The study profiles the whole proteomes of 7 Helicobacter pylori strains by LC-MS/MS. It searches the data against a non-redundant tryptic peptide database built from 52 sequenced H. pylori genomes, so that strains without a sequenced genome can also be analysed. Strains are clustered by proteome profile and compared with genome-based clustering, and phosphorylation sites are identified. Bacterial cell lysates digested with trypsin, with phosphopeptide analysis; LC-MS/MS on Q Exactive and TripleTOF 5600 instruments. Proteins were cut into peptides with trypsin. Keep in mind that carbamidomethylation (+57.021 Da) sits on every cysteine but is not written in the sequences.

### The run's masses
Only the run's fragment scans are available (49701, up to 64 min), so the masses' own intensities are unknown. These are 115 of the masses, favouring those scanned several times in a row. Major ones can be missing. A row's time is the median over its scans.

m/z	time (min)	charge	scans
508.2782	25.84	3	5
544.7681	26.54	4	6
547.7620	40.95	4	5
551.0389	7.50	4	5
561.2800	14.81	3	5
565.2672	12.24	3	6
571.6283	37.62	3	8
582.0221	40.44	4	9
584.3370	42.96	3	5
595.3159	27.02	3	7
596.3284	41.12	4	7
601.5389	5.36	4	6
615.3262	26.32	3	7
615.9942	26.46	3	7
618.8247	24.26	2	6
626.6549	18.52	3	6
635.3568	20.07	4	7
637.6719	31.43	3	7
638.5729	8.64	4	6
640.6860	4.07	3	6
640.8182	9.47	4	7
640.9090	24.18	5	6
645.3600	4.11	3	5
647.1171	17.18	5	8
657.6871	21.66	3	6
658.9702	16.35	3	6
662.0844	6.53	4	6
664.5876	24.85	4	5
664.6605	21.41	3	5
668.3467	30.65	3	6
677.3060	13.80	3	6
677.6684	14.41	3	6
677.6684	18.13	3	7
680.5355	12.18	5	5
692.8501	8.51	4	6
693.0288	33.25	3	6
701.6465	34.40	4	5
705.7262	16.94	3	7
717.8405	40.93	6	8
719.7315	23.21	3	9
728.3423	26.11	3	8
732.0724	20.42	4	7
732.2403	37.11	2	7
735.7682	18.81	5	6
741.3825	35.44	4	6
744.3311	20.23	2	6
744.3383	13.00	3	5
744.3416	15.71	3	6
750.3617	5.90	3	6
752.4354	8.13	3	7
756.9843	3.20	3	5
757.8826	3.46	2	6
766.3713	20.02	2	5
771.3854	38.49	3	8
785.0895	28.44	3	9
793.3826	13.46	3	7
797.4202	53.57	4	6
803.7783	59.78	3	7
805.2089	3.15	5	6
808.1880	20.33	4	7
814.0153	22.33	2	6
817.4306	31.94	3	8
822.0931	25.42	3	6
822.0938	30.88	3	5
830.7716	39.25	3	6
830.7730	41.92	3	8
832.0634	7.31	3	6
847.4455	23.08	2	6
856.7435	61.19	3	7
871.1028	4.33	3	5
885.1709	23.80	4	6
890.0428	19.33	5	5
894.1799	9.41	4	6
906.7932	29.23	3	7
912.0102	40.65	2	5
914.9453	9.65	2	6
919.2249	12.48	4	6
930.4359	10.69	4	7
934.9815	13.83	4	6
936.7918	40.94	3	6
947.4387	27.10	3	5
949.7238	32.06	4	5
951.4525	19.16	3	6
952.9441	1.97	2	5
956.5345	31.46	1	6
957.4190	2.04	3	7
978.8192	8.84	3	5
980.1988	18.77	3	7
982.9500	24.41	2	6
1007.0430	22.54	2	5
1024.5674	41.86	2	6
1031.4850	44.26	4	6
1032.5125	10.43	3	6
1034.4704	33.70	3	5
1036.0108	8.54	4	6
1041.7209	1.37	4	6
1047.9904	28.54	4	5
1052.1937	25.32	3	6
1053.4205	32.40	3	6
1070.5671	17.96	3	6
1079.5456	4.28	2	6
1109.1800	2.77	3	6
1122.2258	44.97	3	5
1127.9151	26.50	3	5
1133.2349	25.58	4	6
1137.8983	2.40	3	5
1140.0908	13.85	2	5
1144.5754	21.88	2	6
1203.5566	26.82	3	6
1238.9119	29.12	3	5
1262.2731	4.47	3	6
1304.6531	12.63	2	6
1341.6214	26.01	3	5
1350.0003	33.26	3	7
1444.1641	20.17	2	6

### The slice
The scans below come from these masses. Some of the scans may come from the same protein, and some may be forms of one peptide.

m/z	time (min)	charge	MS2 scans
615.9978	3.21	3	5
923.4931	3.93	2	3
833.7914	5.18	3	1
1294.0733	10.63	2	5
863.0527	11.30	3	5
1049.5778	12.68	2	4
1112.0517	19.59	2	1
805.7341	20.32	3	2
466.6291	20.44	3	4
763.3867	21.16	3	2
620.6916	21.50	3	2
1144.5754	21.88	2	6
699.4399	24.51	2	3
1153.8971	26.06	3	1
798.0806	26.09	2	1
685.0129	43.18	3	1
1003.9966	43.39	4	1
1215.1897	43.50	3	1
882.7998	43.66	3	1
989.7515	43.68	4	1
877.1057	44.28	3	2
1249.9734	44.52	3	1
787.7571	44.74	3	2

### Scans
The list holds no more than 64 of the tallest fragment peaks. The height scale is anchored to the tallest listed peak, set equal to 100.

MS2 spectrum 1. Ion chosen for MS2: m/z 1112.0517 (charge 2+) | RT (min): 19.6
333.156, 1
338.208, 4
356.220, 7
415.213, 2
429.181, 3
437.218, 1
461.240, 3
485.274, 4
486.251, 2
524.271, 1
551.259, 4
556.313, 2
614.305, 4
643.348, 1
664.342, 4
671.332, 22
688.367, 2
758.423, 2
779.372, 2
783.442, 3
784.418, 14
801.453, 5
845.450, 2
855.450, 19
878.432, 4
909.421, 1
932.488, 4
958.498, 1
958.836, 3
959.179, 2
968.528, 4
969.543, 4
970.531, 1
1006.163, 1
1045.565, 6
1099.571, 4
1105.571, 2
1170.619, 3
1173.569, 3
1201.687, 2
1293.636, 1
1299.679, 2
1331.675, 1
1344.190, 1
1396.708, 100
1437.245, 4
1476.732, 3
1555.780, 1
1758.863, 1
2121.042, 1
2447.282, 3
Fragment matches: {"556.313": "y4", "671.332": "y5", "784.418": "y6", "1170.619": "y10"}
Peptide call: FGDFVEDKNIVSSIDHIMR selected as M+1 - 60% / none of these - 40%

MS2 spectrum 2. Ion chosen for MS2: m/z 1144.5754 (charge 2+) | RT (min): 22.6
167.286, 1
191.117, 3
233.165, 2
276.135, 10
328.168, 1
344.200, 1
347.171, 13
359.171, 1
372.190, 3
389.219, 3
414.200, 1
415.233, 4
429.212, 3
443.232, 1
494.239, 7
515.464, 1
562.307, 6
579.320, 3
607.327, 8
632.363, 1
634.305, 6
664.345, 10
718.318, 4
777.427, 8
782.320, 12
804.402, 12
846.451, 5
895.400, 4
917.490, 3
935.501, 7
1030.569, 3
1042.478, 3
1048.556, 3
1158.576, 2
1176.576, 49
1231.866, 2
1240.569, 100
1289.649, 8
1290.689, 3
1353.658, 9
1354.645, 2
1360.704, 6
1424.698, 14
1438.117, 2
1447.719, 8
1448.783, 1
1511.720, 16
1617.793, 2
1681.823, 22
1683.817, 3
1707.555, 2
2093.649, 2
Fragment matches: {"782.320": "y6", "895.400": "y7", "1042.478": "y8", "1240.569": "y10", "1353.658": "y11", "1424.698": "y12", "1511.720": "y13", "1681.823": "y15", "347.171": "b3", "494.239": "b4", "607.327": "b5", "664.345": "b6", "777.427": "b7", "935.501": "b9", "276.135": "y2-H2O", "718.318": "y6-CH4SO", "1176.576": "y10-CH4SO", "1289.649": "y11-CH4SO", "1447.719": "y13-CH4SO", "804.402": "y14-NH3^2", "846.451": "b8-H2O", "917.490": "b9-H2O", "1030.569": "b10-H2O", "191.117": "a2", "389.219": "int(QFL)"}
Peptide call: AFQFLGLSALPTFICNDVM[Oxidation]K - 99%

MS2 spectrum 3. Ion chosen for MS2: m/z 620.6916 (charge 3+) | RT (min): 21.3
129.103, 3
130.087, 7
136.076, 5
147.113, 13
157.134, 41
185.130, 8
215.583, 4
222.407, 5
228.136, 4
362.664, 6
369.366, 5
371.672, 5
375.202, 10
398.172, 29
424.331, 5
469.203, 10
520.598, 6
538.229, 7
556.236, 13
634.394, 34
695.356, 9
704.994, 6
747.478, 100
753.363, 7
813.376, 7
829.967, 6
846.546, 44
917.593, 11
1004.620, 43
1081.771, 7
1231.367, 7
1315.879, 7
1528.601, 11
Fragment matches: none made
Peptide call: unidentified

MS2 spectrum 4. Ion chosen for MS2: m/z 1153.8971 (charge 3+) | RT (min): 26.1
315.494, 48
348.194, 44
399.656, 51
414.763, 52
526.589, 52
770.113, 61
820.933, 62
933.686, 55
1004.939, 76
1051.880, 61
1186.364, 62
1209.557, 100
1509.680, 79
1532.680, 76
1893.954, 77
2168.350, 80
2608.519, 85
Fragment matches: {"1509.680": "y13", "348.194": "b3"}
Peptide call: FISLAYENIASIPSVMNVGSGVDYSIEEYYK selected as M+1 - 35% / none of these - 65%

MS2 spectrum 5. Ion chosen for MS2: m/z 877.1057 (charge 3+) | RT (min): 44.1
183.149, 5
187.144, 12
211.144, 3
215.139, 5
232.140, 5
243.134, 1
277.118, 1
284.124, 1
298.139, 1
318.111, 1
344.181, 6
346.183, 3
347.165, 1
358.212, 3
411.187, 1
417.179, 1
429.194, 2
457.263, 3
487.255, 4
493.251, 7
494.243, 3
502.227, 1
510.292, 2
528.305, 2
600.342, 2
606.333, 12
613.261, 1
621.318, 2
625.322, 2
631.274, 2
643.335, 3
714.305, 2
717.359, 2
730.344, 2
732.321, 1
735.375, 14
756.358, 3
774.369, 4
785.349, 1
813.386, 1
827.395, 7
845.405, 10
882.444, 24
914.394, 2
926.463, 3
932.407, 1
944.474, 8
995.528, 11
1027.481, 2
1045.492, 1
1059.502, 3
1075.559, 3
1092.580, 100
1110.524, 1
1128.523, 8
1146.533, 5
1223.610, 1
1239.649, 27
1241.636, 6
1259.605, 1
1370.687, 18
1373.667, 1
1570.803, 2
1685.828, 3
Fragment matches: {"232.140": "y2", "346.183": "y3", "493.251": "y4", "606.333": "y5", "735.375": "y6", "882.444": "y7", "995.528": "y8", "1092.580": "y9", "1239.649": "y10", "1370.687": "y11", "1570.803": "y13", "1685.828": "y14", "215.139": "b2", "344.181": "b3", "457.263": "b4", "528.305": "b5", "774.369": "b7", "845.405": "b8", "944.474": "b9", "1059.502": "b10", "1146.533": "b11", "1259.605": "b12", "1075.559": "y9-NH3", "510.292": "b5-H2O", "625.322": "b6-H2O", "756.358": "b7-H2O", "827.395": "b8-H2O", "926.463": "b9-H2O", "1128.523": "b11-H2O", "187.144": "a2", "183.149": "int(PL-CO)", "211.144": "int(PL)", "243.134": "int(IE)", "277.118": "int(FE)", "318.111": "int(ADM)", "358.212": "int(FPL)", "417.179": "int(DMAV)", "429.194": "int(ELAD)", "487.255": "int(PLFE)", "600.342": "int(PLFEI)"}
Peptide call: TIELADMAVDSLMFPLFEIFNGR - 99%

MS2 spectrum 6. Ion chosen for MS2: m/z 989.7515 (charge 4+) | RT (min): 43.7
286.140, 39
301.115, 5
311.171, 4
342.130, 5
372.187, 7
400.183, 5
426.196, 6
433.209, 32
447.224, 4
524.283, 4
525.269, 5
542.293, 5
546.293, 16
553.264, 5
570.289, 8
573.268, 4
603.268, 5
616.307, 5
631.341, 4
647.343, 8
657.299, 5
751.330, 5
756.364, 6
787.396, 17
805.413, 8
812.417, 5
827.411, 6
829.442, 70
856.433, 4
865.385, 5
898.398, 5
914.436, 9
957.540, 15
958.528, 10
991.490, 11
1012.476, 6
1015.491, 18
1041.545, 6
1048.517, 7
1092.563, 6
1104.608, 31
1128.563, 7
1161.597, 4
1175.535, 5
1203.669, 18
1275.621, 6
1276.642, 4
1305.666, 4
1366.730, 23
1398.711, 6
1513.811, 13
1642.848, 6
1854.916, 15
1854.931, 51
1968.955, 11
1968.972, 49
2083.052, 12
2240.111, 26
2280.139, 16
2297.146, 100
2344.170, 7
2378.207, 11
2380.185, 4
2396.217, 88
Fragment matches: {"631.341": "y5", "829.442": "y7", "957.540": "y8", "1104.608": "y9", "1203.669": "y10", "1366.730": "y11", "1513.811": "y12", "1642.848": "y13", "1854.931": "y15", "1968.972": "y16", "2240.111": "y19", "2297.146": "y20", "2396.217": "y21", "286.140": "b3", "433.209": "b4", "546.293": "b5", "647.343": "b6", "805.413": "b8", "991.490": "b9", "1048.517": "b10", "1161.597": "b11", "372.187": "y3-NH3", "812.417": "y7-NH3", "2280.139": "y20-NH3", "2378.207": "y21-H2O", "787.396": "b8-H2O", "301.115": "int(GEN)", "342.130": "int(PDE)", "400.183": "int(GENV)", "751.330": "int(PDEFYV)"}
Peptide call: DAVFITSAWGLGENVVGGTINPDEFYVFKPTLEQNK - 99%

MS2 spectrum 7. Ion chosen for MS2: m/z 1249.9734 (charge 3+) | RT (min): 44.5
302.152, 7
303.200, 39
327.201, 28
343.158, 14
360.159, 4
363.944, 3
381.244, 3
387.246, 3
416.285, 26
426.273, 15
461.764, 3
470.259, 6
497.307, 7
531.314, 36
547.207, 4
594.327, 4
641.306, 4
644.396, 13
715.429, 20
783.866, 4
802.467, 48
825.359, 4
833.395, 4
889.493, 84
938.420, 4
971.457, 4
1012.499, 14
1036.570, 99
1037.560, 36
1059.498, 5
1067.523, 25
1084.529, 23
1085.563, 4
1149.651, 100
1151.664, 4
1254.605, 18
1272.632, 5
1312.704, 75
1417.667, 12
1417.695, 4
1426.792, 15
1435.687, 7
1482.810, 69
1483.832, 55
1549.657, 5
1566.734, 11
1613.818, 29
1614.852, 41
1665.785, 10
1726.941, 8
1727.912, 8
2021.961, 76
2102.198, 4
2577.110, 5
Fragment matches: {"303.200": "y3", "416.285": "y4", "531.314": "y5", "644.396": "y6", "715.429": "y7", "802.467": "y8", "889.493": "y9", "1036.570": "y10", "1149.651": "y11", "1312.704": "y12", "1482.810": "y14", "1726.941": "y16", "327.201": "b4", "426.273": "b5", "497.307": "b6", "971.457": "b10", "1084.529": "b11", "1272.632": "b13", "1435.687": "b14", "1566.734": "b15", "1665.785": "b16", "2021.961": "b19", "594.327": "b7-NH3", "1067.523": "b11-NH3", "1254.605": "b13-H2O", "1417.667": "b14-H2O", "302.152": "int(LMG)", "343.158": "int(NDL)", "360.159": "int(MVE)", "470.259": "int(ENLL)"}
Peptide call: VGGIVANMNDLSTYMVENLLMGLYLFSSALDLGVK - 99%

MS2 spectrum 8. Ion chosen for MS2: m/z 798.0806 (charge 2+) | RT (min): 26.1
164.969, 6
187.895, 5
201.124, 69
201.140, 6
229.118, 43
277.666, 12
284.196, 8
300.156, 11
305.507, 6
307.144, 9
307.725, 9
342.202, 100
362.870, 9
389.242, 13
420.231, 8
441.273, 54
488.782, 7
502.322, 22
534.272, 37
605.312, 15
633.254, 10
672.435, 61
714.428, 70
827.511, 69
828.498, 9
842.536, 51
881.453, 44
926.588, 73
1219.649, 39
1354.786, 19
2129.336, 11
Fragment matches: none made
Peptide call: no reliable match

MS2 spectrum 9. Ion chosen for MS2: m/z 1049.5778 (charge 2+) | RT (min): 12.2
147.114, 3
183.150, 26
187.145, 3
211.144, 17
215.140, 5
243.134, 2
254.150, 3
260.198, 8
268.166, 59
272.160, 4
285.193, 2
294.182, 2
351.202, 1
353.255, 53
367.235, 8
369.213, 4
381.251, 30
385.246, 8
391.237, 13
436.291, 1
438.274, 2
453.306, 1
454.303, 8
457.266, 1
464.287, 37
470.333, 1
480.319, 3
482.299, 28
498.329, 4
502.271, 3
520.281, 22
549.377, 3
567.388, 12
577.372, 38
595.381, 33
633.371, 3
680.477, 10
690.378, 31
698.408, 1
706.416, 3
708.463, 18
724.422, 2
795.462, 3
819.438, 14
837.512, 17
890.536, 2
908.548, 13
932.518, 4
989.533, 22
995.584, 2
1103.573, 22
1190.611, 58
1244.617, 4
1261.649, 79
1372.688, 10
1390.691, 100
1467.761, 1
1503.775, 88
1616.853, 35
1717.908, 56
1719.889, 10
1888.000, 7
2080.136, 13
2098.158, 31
Fragment matches: {"147.114": "y1", "260.198": "y2", "391.237": "y3", "520.281": "y4", "633.371": "y5", "690.378": "y6", "819.438": "y7", "932.518": "y8", "989.533": "y9", "1103.573": "y10", "1190.611": "y11", "1261.649": "y12", "1390.691": "y13", "1503.775": "y14", "1616.853": "y15", "1717.908": "y16", "1888.000": "y18", "211.144": "b2", "268.166": "b3", "381.251": "b4", "482.299": "b5", "595.381": "b6", "708.463": "b7", "837.512": "b8", "908.548": "b9", "995.584": "b10", "502.271": "y4-H2O", "1244.617": "y12-NH3", "1372.688": "y13-H2O", "464.287": "b5-H2O", "577.372": "b6-H2O", "890.536": "b9-H2O", "183.150": "a2", "353.255": "a4", "454.303": "a5", "567.388": "a6", "680.477": "a7", "2098.158": "precursor", "187.145": "int(IT-CO)", "215.140": "int(IT)", "243.134": "int(LE)", "254.150": "int(GIT-H2O)", "272.160": "int(GIT)", "385.246": "int(LGIT)", "457.266": "int(TLLE)"}
Peptide call: PLGITLLEASNGLEGLEMLK - 99%

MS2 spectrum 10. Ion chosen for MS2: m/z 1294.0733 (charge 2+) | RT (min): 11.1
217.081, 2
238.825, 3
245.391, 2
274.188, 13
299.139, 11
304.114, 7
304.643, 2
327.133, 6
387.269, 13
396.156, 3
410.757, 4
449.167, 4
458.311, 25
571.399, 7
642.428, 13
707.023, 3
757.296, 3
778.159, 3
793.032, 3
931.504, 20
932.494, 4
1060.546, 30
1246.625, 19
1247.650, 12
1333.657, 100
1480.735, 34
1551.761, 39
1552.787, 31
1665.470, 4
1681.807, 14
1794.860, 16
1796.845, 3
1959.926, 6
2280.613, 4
Fragment matches: {"274.188": "y2", "387.269": "y3", "458.311": "y4", "571.399": "y5", "642.428": "y6", "931.504": "y8", "1060.546": "y9", "1246.625": "y10", "1333.657": "y11", "1480.735": "y12", "1551.761": "y13", "1794.860": "y15", "327.133": "b2", "396.156": "b3-H2O", "299.139": "a2", "217.081": "int(SE)", "304.114": "int(SES)"}
Peptide call: YYSESYNEAFSWECEALALVR - 99%

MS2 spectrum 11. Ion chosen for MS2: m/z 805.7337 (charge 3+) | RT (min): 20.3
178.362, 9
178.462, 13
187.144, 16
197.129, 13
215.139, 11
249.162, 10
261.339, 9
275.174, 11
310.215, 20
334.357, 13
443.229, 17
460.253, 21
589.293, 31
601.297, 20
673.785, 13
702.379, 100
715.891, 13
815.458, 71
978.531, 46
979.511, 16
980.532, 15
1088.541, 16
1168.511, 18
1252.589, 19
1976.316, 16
Fragment matches: {"275.174": "y3", "460.253": "y5", "589.293": "y6", "702.379": "y7", "815.458": "y8", "978.531": "y9", "197.129": "b2", "1088.541": "b11", "443.229": "y5-NH3", "187.144": "int(IT-CO)", "215.139": "int(IT)", "601.297": "int(PDGFAI)"}
Peptide call: VPDGFAITSEAYWYLLEQGGAK - 90%

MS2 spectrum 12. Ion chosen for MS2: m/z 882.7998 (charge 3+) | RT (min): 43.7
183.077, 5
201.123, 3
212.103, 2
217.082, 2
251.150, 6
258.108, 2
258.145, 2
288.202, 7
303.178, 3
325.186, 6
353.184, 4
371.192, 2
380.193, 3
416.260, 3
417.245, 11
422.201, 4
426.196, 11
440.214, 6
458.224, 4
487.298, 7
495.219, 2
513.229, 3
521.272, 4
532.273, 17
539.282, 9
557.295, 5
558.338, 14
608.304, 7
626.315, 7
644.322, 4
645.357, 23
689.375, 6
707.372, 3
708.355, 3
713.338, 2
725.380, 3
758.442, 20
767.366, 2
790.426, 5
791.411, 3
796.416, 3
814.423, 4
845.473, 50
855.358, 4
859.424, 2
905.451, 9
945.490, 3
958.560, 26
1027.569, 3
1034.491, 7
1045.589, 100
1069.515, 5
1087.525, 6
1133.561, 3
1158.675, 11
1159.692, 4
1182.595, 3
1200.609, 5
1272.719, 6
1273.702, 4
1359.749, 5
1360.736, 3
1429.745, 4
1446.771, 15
Fragment matches: {"288.202": "y2", "417.245": "y3", "532.273": "y4", "645.357": "y5", "758.442": "y6", "845.473": "y7", "958.560": "y8", "1045.589": "y9", "1158.675": "y10", "1272.719": "y11", "1359.749": "y12", "1446.771": "y13", "258.108": "b3", "371.192": "b4", "458.224": "b5", "557.295": "b6", "644.322": "b7", "814.423": "b9", "1087.525": "b12", "1200.609": "b13", "1027.569": "y9-H2O", "1429.745": "y13-NH3", "183.077": "b2-H2O", "353.184": "b4-H2O", "440.214": "b5-H2O", "539.282": "b6-H2O", "626.315": "b7-H2O", "725.380": "b8-H2O", "796.416": "b9-H2O", "1069.515": "b12-H2O", "1182.595": "b13-H2O", "201.123": "int(LS)", "217.082": "int(TD)", "258.145": "int(GLS)"}
Peptide call: EAGLSVSVATDGLSSNISLSLLDELR - 99%

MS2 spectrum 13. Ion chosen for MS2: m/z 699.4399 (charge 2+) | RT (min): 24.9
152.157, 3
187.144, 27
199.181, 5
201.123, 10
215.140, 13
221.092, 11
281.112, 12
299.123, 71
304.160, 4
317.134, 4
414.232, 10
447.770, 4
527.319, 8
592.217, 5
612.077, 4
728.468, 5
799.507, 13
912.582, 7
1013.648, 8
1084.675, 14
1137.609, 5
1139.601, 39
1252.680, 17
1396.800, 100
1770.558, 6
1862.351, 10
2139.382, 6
Fragment matches: {"728.468": "y7", "799.507": "y8", "912.582": "y9", "1013.648": "y10", "1084.675": "y11", "215.140": "b2", "187.144": "a2"}
Peptide call: TLVATLAVALNALK - 90%

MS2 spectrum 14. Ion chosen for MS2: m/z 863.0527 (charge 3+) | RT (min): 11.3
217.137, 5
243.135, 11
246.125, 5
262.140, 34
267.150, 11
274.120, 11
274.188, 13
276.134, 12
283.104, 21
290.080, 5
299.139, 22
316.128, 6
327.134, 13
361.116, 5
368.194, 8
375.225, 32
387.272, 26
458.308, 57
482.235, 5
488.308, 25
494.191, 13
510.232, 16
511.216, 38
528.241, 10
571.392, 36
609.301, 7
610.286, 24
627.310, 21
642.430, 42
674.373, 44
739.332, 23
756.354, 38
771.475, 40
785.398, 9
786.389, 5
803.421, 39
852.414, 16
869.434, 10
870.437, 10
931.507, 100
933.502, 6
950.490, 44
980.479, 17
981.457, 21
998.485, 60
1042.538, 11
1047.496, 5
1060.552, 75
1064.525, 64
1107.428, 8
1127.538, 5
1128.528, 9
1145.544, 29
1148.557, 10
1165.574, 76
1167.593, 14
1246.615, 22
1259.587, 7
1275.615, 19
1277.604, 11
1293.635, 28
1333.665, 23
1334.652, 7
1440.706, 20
Same neutral mass as scan 10, at another charge and at about the same time. The peaks in common include that scan's y3, y4, y5, y6, y8, y9, y10 and y11.
Fragment matches: {"274.188": "y2", "387.272": "y3", "458.308": "y4", "571.392": "y5", "642.430": "y6", "771.475": "y7", "931.507": "y8", "1060.552": "y9", "1246.615": "y10", "1333.665": "y11", "327.134": "b2", "1107.428": "b9", "1042.538": "y9-H2O", "299.139": "a2", "361.116": "int(CEA)", "494.191": "int(ESYN)"}
Peptide call: YYSESYNEAFSWECEALALVR - 99%

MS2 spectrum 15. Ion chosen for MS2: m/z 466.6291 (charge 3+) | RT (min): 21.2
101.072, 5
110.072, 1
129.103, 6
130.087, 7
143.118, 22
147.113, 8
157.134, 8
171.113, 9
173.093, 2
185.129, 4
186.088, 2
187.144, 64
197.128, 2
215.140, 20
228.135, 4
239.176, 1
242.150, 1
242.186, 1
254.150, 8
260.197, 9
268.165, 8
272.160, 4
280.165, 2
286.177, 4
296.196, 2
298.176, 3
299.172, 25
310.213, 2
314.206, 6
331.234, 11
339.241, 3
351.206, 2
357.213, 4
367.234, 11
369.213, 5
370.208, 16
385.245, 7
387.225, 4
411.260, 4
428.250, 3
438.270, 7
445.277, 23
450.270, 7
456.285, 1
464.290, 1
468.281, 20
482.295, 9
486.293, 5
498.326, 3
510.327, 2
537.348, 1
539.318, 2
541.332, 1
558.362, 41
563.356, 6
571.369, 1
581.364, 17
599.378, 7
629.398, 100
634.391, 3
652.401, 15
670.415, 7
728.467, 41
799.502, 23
Same neutral mass as scan 13, in a different charge state, but 4 min earlier. Recurring here: that scan's b2, y7 and y8.
Fragment matches: {"147.113": "y1", "260.197": "y2", "331.234": "y3", "445.277": "y4", "558.362": "y5", "629.398": "y6", "728.467": "y7", "799.502": "y8", "215.140": "b2", "314.206": "b3", "385.245": "b4", "486.293": "b5", "599.378": "b6", "670.415": "b7", "129.103": "y1-H2O", "130.087": "y1-NH3", "242.186": "y2-H2O", "428.250": "y4-NH3", "541.332": "y5-NH3", "197.128": "b2-H2O", "296.196": "b3-H2O", "367.234": "b4-H2O", "468.281": "b5-H2O", "581.364": "b6-H2O", "652.401": "b7-H2O", "187.144": "a2", "143.118": "int(VA-CO)", "157.134": "int(LA-CO)", "171.113": "int(VA)", "173.093": "int(AT)", "185.129": "int(LA)", "186.088": "int(NA)", "228.135": "int(LN)", "242.150": "int(AVA)", "254.150": "int(VAT-H2O)", "268.165": "int(ATL-H2O)", "272.160": "int(VAT)", "286.177": "int(ATL)", "299.172": "int(ALN)", "357.213": "int(ATLA)", "370.208": "int(ALNA)"}
Peptide call: TLVATLAVALNALK - 99%

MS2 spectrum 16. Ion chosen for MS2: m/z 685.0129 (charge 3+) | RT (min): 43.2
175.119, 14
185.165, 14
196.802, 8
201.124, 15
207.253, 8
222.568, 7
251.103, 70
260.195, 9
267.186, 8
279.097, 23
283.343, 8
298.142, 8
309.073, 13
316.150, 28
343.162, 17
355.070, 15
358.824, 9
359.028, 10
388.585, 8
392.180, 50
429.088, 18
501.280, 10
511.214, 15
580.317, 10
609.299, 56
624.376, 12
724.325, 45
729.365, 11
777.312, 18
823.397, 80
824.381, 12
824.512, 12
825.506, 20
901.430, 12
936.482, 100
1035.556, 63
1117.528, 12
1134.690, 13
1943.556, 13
Fragment matches: {"175.119": "y1", "609.299": "y5", "724.325": "y6", "823.397": "y7", "936.482": "y8", "1035.556": "y9", "279.097": "b2", "392.180": "b3", "251.103": "a2", "343.162": "int(NEV)"}
Peptide call: DYIVANNEVVIVDEFTGR - 90%

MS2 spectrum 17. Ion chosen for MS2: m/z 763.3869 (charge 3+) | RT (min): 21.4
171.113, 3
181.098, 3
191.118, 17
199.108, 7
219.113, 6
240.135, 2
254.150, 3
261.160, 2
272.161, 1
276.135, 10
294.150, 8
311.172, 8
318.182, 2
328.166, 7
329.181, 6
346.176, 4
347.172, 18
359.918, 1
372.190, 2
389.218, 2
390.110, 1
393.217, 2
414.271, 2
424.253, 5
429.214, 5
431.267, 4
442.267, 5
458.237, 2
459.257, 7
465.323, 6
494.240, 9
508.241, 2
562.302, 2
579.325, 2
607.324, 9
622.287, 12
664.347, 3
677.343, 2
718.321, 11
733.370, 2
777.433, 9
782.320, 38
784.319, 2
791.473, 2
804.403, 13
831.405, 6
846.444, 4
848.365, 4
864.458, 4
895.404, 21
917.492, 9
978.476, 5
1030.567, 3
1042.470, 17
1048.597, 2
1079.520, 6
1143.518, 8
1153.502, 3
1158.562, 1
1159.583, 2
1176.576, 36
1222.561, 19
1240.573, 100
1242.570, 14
The same neutral mass as scan 2, in a different charge state. Recurring here: scan 2's b4, b5, b6, b7, y6, y7, y8 and y10.
Fragment matches: {"294.150": "y2", "393.217": "y3", "508.241": "y4", "622.287": "y5", "782.320": "y6", "895.404": "y7", "1042.470": "y8", "1143.518": "y9", "1240.573": "y10", "219.113": "b2", "347.172": "b3", "494.240": "b4", "607.324": "b5", "664.347": "b6", "777.433": "b7", "864.458": "b8", "718.321": "y6-CH4SO", "831.405": "y7-CH4SO", "978.476": "y8-CH4SO", "1079.520": "y9-CH4SO", "1176.576": "y10-CH4SO", "1222.561": "y10-H2O", "846.444": "b8-H2O", "917.492": "b9-H2O", "1030.567": "b10-H2O", "191.118": "a2", "579.325": "a5", "171.113": "int(LG)", "181.098": "int(PT-H2O)", "199.108": "int(PT)", "254.150": "int(LSA-H2O)", "261.160": "int(FL)", "272.161": "int(LSA)", "276.135": "int(FQ)", "318.182": "int(FLG)", "328.166": "int(PTF-H2O)", "329.181": "int(GLSA)", "346.176": "int(PTF)", "389.218": "int(QFL)", "390.110": "int(CND)", "431.267": "int(FLGL)", "459.257": "int(LPTF)"}
Peptide call: AFQFLGLSALPTFICNDVM[Oxidation]K - 99%

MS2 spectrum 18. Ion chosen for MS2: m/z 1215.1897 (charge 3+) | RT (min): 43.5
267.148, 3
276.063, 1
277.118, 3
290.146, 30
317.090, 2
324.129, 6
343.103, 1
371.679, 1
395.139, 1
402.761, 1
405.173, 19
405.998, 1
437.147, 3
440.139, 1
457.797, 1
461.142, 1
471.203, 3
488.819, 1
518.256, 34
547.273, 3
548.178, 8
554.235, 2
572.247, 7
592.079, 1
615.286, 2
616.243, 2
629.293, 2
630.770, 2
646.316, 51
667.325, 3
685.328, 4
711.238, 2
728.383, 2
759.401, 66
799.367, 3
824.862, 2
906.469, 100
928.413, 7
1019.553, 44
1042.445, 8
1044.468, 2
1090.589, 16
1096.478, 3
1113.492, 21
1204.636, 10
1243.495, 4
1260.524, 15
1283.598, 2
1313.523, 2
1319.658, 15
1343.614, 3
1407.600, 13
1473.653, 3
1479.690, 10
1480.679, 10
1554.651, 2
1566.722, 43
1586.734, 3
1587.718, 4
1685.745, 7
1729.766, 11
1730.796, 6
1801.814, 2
Fragment matches: {"290.146": "y2", "405.173": "y3", "518.256": "y4", "646.316": "y5", "759.401": "y6", "906.469": "y7", "1019.553": "y8", "1090.589": "y9", "1204.636": "y10", "1319.658": "y11", "1479.690": "y12", "1566.722": "y13", "1729.766": "y14", "324.129": "b3", "471.203": "b4", "572.247": "b5", "685.328": "b6", "799.367": "b7", "928.413": "b8", "1113.492": "b10", "1260.524": "b11", "630.770": "b11^2", "1407.600": "b12", "1554.651": "b13", "629.293": "y5-NH3", "554.235": "b5-H2O", "667.325": "b6-H2O", "1096.478": "b10-NH3", "1243.495": "b11-NH3", "276.063": "int(CD)", "277.118": "int(FE)", "395.139": "int(CAY)", "437.147": "int(FEC)", "461.142": "int(CDNA)"}
Peptide call: DAHFTLNENAM[Oxidation]FFECAYSCDNALFLQLDDR - 99%

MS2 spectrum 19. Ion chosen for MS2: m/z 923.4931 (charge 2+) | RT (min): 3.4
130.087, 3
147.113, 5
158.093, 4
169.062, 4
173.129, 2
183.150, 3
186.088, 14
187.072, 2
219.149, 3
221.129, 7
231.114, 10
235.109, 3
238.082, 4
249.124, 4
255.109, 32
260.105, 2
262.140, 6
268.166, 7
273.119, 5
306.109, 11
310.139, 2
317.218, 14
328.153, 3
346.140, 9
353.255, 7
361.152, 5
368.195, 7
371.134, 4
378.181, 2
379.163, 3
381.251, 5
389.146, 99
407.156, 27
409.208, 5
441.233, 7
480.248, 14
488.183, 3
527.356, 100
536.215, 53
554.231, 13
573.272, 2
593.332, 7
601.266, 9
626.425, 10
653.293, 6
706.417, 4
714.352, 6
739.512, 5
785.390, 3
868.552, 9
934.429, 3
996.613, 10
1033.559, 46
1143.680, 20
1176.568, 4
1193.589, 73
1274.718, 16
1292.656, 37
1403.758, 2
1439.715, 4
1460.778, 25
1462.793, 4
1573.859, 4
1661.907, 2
Fragment matches: {"147.113": "y1", "317.218": "y3", "527.356": "y5", "626.425": "y6", "739.512": "y7", "868.552": "y8", "996.613": "y9", "1143.680": "y10", "1274.718": "y11", "1403.758": "y12", "1460.778": "y13", "1573.859": "y14", "186.088": "b2", "273.119": "b3", "130.087": "y1-NH3", "169.062": "b2-NH3", "255.109": "b3-H2O", "368.195": "b4-H2O", "158.093": "a2", "268.166": "int(PIG)", "381.251": "int(PIGI)", "536.215": "int(EMFQ)"}
Peptide call: NASIGEMFQELVPIGIK - 99%

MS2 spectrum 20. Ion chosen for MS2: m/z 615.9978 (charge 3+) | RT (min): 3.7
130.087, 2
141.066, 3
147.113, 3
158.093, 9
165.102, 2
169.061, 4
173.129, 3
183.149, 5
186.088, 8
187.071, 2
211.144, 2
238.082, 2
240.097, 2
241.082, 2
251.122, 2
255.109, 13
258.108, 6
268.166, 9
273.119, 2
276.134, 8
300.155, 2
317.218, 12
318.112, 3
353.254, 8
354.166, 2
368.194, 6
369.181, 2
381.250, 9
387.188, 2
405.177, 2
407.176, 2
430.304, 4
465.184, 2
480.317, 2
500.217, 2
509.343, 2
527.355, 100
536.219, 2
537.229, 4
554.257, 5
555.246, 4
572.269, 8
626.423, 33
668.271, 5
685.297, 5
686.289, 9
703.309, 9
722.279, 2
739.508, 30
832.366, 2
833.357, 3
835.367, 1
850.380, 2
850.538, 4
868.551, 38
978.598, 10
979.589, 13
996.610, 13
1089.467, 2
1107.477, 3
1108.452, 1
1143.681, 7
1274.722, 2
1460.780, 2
Same neutral mass as scan 19, in a different charge state and at about the same time. Shared peaks include that scan's y5, y6, y7, y8, y9, y10, y11 and y13.
Fragment matches: {"147.113": "y1", "317.218": "y3", "430.304": "y4", "527.355": "y5", "626.423": "y6", "739.508": "y7", "868.551": "y8", "996.610": "y9", "1143.681": "y10", "1274.722": "y11", "1460.780": "y13", "186.088": "b2", "273.119": "b3", "572.269": "b6", "703.309": "b7", "850.380": "b8", "1107.477": "b10", "130.087": "y1-NH3", "850.538": "y8-H2O", "978.598": "y9-H2O", "979.589": "y9-NH3", "169.061": "b2-NH3", "255.109": "b3-H2O", "368.194": "b4-H2O", "369.181": "b4-NH3", "554.257": "b6-H2O", "555.246": "b6-NH3", "685.297": "b7-H2O", "686.289": "b7-NH3", "832.366": "b8-H2O", "833.357": "b8-NH3", "1089.467": "b10-H2O", "158.093": "a2", "183.149": "int(PI-CO)", "187.071": "int(GE)", "211.144": "int(PI)", "240.097": "int(QE-H2O)", "258.108": "int(QE)", "268.166": "int(PIG)", "276.134": "int(FQ)", "300.155": "int(IGE)", "318.112": "int(GEM)", "381.250": "int(PIGI)", "387.188": "int(SIGE)", "405.177": "int(FQE)", "407.176": "int(MFQ)", "465.184": "int(GEMF)", "536.219": "int(EMFQ)"}
Peptide call: NASIGEMFQELVPIGIK - 99%

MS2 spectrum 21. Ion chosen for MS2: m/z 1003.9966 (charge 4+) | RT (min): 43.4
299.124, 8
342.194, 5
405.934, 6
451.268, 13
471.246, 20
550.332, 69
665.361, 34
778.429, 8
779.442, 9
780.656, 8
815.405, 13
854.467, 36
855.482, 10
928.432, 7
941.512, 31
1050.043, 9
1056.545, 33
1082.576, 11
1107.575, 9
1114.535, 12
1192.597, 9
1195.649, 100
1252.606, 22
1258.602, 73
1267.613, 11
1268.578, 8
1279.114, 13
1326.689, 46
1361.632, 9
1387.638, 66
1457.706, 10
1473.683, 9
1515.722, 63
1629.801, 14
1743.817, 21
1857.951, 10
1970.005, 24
Fragment matches: none made
Peptide call: not identified

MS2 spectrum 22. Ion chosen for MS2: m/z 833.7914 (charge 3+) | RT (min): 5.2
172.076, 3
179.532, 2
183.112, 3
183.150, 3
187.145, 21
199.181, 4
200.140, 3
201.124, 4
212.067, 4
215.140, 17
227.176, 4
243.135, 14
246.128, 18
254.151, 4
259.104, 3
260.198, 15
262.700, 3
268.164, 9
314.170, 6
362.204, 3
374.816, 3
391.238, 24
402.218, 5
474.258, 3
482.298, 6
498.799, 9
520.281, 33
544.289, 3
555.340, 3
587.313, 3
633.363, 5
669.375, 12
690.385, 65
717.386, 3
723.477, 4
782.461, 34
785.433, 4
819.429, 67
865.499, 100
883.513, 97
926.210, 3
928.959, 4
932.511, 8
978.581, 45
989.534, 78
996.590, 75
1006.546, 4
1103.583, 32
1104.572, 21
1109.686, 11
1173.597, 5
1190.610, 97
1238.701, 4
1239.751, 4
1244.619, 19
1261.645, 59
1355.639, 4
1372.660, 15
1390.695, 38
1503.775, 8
Relative to scan 9, the neutral mass is about 401.21 Da heavier. The peaks in common include scan 9's y7, y8, y9, y10, y11, y12, y13 and y14. Moved by the same mass: that scan's b3 to 669.375 (b6 here), b4 to 782.461 (b7 here), b5 to 883.513 (b8 here), b6 to 996.590 (b9 here), b7 to 1109.686 (b10 here).
Fragment matches: {"260.198": "y2", "391.238": "y3", "520.281": "y4", "633.363": "y5", "690.385": "y6", "819.429": "y7", "932.511": "y8", "989.534": "y9", "1103.583": "y10", "1190.610": "y11", "1261.645": "y12", "1390.695": "y13", "1503.775": "y14", "402.218": "b3", "669.375": "b6", "782.461": "b7", "883.513": "b8", "996.590": "b9", "498.799": "b9^2", "1109.686": "b10", "555.340": "b10^2", "1238.701": "b11", "1173.597": "y11-NH3", "1244.619": "y12-NH3", "1372.660": "y13-H2O", "865.499": "b8-H2O", "978.581": "b9-H2O", "246.128": "a2", "187.145": "int(IT-CO)", "199.181": "int(LL-CO)", "215.140": "int(IT)", "227.176": "int(LL)", "243.135": "int(LE)", "259.104": "int(SNG)", "268.164": "int(PLG)", "314.170": "int(LEA)", "482.298": "int(PLGIT)"}
Peptide call: CLKPLGITLLEASNGLEGLEMLK - 99%

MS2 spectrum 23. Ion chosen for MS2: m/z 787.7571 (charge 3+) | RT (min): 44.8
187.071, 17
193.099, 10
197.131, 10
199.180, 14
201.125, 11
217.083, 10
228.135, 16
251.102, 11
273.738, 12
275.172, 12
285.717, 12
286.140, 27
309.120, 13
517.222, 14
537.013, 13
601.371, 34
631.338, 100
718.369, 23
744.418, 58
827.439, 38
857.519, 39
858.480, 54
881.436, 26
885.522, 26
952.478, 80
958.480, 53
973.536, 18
Fragment matches: {"275.172": "y2", "631.338": "y6", "744.418": "y7", "857.519": "y8", "286.140": "b3"}
Peptide call: VDAILESNSDVYVVIIGLADQK - 60% / none of these - 40%

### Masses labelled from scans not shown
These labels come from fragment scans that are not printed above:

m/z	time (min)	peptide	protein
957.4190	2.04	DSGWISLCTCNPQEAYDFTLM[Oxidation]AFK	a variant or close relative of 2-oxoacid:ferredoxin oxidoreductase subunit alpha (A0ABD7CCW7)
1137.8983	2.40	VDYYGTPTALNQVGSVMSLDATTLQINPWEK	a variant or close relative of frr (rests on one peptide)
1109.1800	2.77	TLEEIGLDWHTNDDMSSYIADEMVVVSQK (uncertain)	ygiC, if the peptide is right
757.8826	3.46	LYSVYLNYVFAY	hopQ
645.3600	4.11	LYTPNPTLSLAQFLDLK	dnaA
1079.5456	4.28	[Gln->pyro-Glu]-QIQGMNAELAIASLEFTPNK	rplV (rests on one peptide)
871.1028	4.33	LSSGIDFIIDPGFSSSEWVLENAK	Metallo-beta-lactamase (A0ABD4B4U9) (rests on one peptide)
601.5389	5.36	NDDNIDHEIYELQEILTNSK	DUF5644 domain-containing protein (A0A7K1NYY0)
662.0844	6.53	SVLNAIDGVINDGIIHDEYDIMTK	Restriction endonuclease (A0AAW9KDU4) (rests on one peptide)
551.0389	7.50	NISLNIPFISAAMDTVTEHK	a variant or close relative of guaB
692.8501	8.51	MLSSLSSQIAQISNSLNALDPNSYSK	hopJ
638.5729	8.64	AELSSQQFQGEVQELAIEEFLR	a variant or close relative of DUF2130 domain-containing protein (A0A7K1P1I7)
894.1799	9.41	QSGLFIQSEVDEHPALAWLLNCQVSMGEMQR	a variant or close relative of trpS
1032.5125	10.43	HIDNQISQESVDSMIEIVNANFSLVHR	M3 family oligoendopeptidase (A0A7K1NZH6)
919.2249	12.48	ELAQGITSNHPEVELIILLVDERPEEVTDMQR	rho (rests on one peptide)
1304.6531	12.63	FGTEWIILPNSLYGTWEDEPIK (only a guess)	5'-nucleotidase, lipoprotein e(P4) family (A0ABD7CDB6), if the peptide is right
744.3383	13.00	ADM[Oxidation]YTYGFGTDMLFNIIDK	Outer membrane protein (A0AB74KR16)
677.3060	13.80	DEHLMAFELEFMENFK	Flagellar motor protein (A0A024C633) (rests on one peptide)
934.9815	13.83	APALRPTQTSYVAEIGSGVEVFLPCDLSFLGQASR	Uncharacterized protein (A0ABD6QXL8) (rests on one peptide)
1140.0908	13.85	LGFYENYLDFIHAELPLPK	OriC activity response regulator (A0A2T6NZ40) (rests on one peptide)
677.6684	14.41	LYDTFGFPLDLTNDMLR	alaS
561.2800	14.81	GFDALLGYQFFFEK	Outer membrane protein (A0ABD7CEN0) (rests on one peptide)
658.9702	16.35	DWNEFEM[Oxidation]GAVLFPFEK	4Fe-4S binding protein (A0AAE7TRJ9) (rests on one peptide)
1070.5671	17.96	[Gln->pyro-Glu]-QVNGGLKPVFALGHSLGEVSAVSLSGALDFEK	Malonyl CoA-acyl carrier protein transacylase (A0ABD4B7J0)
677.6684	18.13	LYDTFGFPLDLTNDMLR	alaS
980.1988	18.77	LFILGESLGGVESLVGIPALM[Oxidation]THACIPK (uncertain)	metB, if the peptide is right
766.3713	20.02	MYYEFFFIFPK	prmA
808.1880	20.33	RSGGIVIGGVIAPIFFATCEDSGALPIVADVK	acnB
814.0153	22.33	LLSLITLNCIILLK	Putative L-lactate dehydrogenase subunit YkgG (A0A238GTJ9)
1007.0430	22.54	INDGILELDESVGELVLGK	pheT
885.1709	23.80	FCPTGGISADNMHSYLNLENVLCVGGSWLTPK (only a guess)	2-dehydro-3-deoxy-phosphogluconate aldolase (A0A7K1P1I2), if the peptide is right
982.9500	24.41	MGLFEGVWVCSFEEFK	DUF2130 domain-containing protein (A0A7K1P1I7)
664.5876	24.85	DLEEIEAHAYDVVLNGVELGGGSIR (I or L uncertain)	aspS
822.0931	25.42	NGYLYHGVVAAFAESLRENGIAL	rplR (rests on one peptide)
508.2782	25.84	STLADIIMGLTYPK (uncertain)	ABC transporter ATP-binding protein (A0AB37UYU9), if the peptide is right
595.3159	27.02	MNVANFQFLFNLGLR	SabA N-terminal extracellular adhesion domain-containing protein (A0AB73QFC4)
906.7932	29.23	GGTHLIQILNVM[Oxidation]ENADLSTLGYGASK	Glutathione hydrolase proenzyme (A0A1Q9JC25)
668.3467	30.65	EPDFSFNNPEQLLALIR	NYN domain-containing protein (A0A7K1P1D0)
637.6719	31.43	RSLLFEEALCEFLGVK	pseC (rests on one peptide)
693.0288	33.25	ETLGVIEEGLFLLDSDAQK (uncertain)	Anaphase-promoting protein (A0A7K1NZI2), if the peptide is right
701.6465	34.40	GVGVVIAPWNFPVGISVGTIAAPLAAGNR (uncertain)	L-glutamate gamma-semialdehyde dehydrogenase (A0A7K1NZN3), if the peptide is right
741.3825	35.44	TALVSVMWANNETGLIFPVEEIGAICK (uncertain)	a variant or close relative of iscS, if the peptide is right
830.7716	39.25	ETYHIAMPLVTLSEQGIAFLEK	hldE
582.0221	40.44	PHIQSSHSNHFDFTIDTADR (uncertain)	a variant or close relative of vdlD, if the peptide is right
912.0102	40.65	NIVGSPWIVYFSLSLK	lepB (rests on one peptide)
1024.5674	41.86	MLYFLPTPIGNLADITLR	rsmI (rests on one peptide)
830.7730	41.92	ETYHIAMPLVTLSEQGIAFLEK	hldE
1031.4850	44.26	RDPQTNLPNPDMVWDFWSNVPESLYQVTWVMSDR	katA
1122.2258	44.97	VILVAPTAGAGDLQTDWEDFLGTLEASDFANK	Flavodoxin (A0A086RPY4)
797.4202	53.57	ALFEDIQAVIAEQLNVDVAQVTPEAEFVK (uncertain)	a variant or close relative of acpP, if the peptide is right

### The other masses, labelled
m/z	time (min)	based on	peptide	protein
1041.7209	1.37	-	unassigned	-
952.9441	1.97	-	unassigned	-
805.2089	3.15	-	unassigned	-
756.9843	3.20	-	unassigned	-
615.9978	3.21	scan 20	NASIGEMFQELVPIGIK	ppsA
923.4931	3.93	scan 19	NASIGEMFQELVPIGIK	ppsA
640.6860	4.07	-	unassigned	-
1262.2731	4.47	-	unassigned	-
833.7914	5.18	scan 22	CLKPLGITLLEASNGLEGLEMLK	a variant or close relative of cheAY
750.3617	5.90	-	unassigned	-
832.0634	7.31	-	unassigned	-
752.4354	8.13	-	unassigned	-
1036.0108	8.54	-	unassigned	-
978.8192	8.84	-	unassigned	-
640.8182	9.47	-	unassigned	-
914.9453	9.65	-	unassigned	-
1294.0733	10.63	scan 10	YYSESYNEAFSWECEALALVR	ppsA
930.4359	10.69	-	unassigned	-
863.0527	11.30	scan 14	YYSESYNEAFSWECEALALVR	ppsA
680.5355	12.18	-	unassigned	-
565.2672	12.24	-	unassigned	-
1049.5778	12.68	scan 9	PLGITLLEASNGLEGLEMLK	a variant or close relative of cheAY
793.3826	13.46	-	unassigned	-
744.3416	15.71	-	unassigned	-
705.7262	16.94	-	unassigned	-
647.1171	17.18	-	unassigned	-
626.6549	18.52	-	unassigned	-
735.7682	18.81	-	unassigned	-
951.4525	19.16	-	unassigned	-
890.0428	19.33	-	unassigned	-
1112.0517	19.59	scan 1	FGDFVEDKNIVSSIDHIMR selected as M+1 (uncertain)	rpoD, if the peptide is right
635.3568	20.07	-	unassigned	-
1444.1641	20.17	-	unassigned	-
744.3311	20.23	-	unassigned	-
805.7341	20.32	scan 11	VPDGFAITSEAYWYLLEQGGAK	ppsA
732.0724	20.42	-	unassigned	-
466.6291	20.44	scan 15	TLVATLAVALNALK	secA
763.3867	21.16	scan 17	AFQFLGLSALPTFICNDVM[Oxidation]K	a variant or close relative of NAD(P)H-dependent oxidoreductase (A0A5M8VN75)
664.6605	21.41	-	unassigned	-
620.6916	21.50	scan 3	unassigned	-
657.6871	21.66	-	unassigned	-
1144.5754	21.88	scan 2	AFQFLGLSALPTFICNDVM[Oxidation]K	a variant or close relative of NAD(P)H-dependent oxidoreductase (A0A5M8VN75)
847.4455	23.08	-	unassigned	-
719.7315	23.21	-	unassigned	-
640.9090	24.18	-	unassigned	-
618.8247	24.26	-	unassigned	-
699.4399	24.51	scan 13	TLVATLAVALNALK	secA
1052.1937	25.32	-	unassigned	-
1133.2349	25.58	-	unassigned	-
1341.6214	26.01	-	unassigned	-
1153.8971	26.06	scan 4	FISLAYENIASIPSVMNVGSGVDYSIEEYYK selected as M+1 (only a guess)	a variant or close relative of fcl, if the peptide is right
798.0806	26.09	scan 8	unassigned	-
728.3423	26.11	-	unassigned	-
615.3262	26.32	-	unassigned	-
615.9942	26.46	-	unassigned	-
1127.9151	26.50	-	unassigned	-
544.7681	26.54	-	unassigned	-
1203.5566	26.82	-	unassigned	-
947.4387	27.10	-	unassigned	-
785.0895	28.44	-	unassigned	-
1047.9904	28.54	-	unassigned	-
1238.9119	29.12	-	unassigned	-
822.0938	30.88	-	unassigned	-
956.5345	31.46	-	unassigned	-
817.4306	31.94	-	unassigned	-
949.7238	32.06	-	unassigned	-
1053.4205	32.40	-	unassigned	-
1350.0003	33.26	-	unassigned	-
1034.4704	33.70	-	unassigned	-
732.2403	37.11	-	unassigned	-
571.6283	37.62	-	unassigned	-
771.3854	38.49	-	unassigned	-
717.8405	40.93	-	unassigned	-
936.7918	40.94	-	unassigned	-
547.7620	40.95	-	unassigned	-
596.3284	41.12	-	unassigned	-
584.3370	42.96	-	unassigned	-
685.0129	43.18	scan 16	DYIVANNEVVIVDEFTGR	secA
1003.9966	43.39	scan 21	unassigned	-
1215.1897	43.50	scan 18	DAHFTLNENAM[Oxidation]FFECAYSCDNALFLQLDDR	a variant or close relative of HP_1037
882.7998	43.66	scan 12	EAGLSVSVATDGLSSNISLSLLDELR	HP_0267
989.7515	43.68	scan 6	DAVFITSAWGLGENVVGGTINPDEFYVFKPTLEQNK	ppsA
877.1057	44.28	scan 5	TIELADMAVDSLMFPLFEIFNGR	Pyruvate ferredoxin oxidoreductase (A0A0L0Q4W7)
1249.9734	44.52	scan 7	VGGIVANMNDLSTYMVENLLMGLYLFSSALDLGVK	fcl
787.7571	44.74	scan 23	VDAILESNSDVYVVIIGLADQK (uncertain)	cheAY, if the peptide is right
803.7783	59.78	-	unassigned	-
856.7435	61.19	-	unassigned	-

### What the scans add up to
- Scans 6, 10, 11, 14, 19 and 20: 4 peptides of Phosphoenolpyruvate synthase (ppsA, P56070). These scans cover residues 22-60, 213-248 and 623-643 of its 812 residues.
- Scans 9 and 22: 2 peptides of Sensor histidine kinase CheAY (cheAY, O25153) or of its close relatives. Scan 23 may belong here too.
- Scans 13, 15 and 16: 2 peptides of Protein translocase subunit SecA (secA, O25475). These scans cover residues 115-128 and 314-331 of its 865 residues.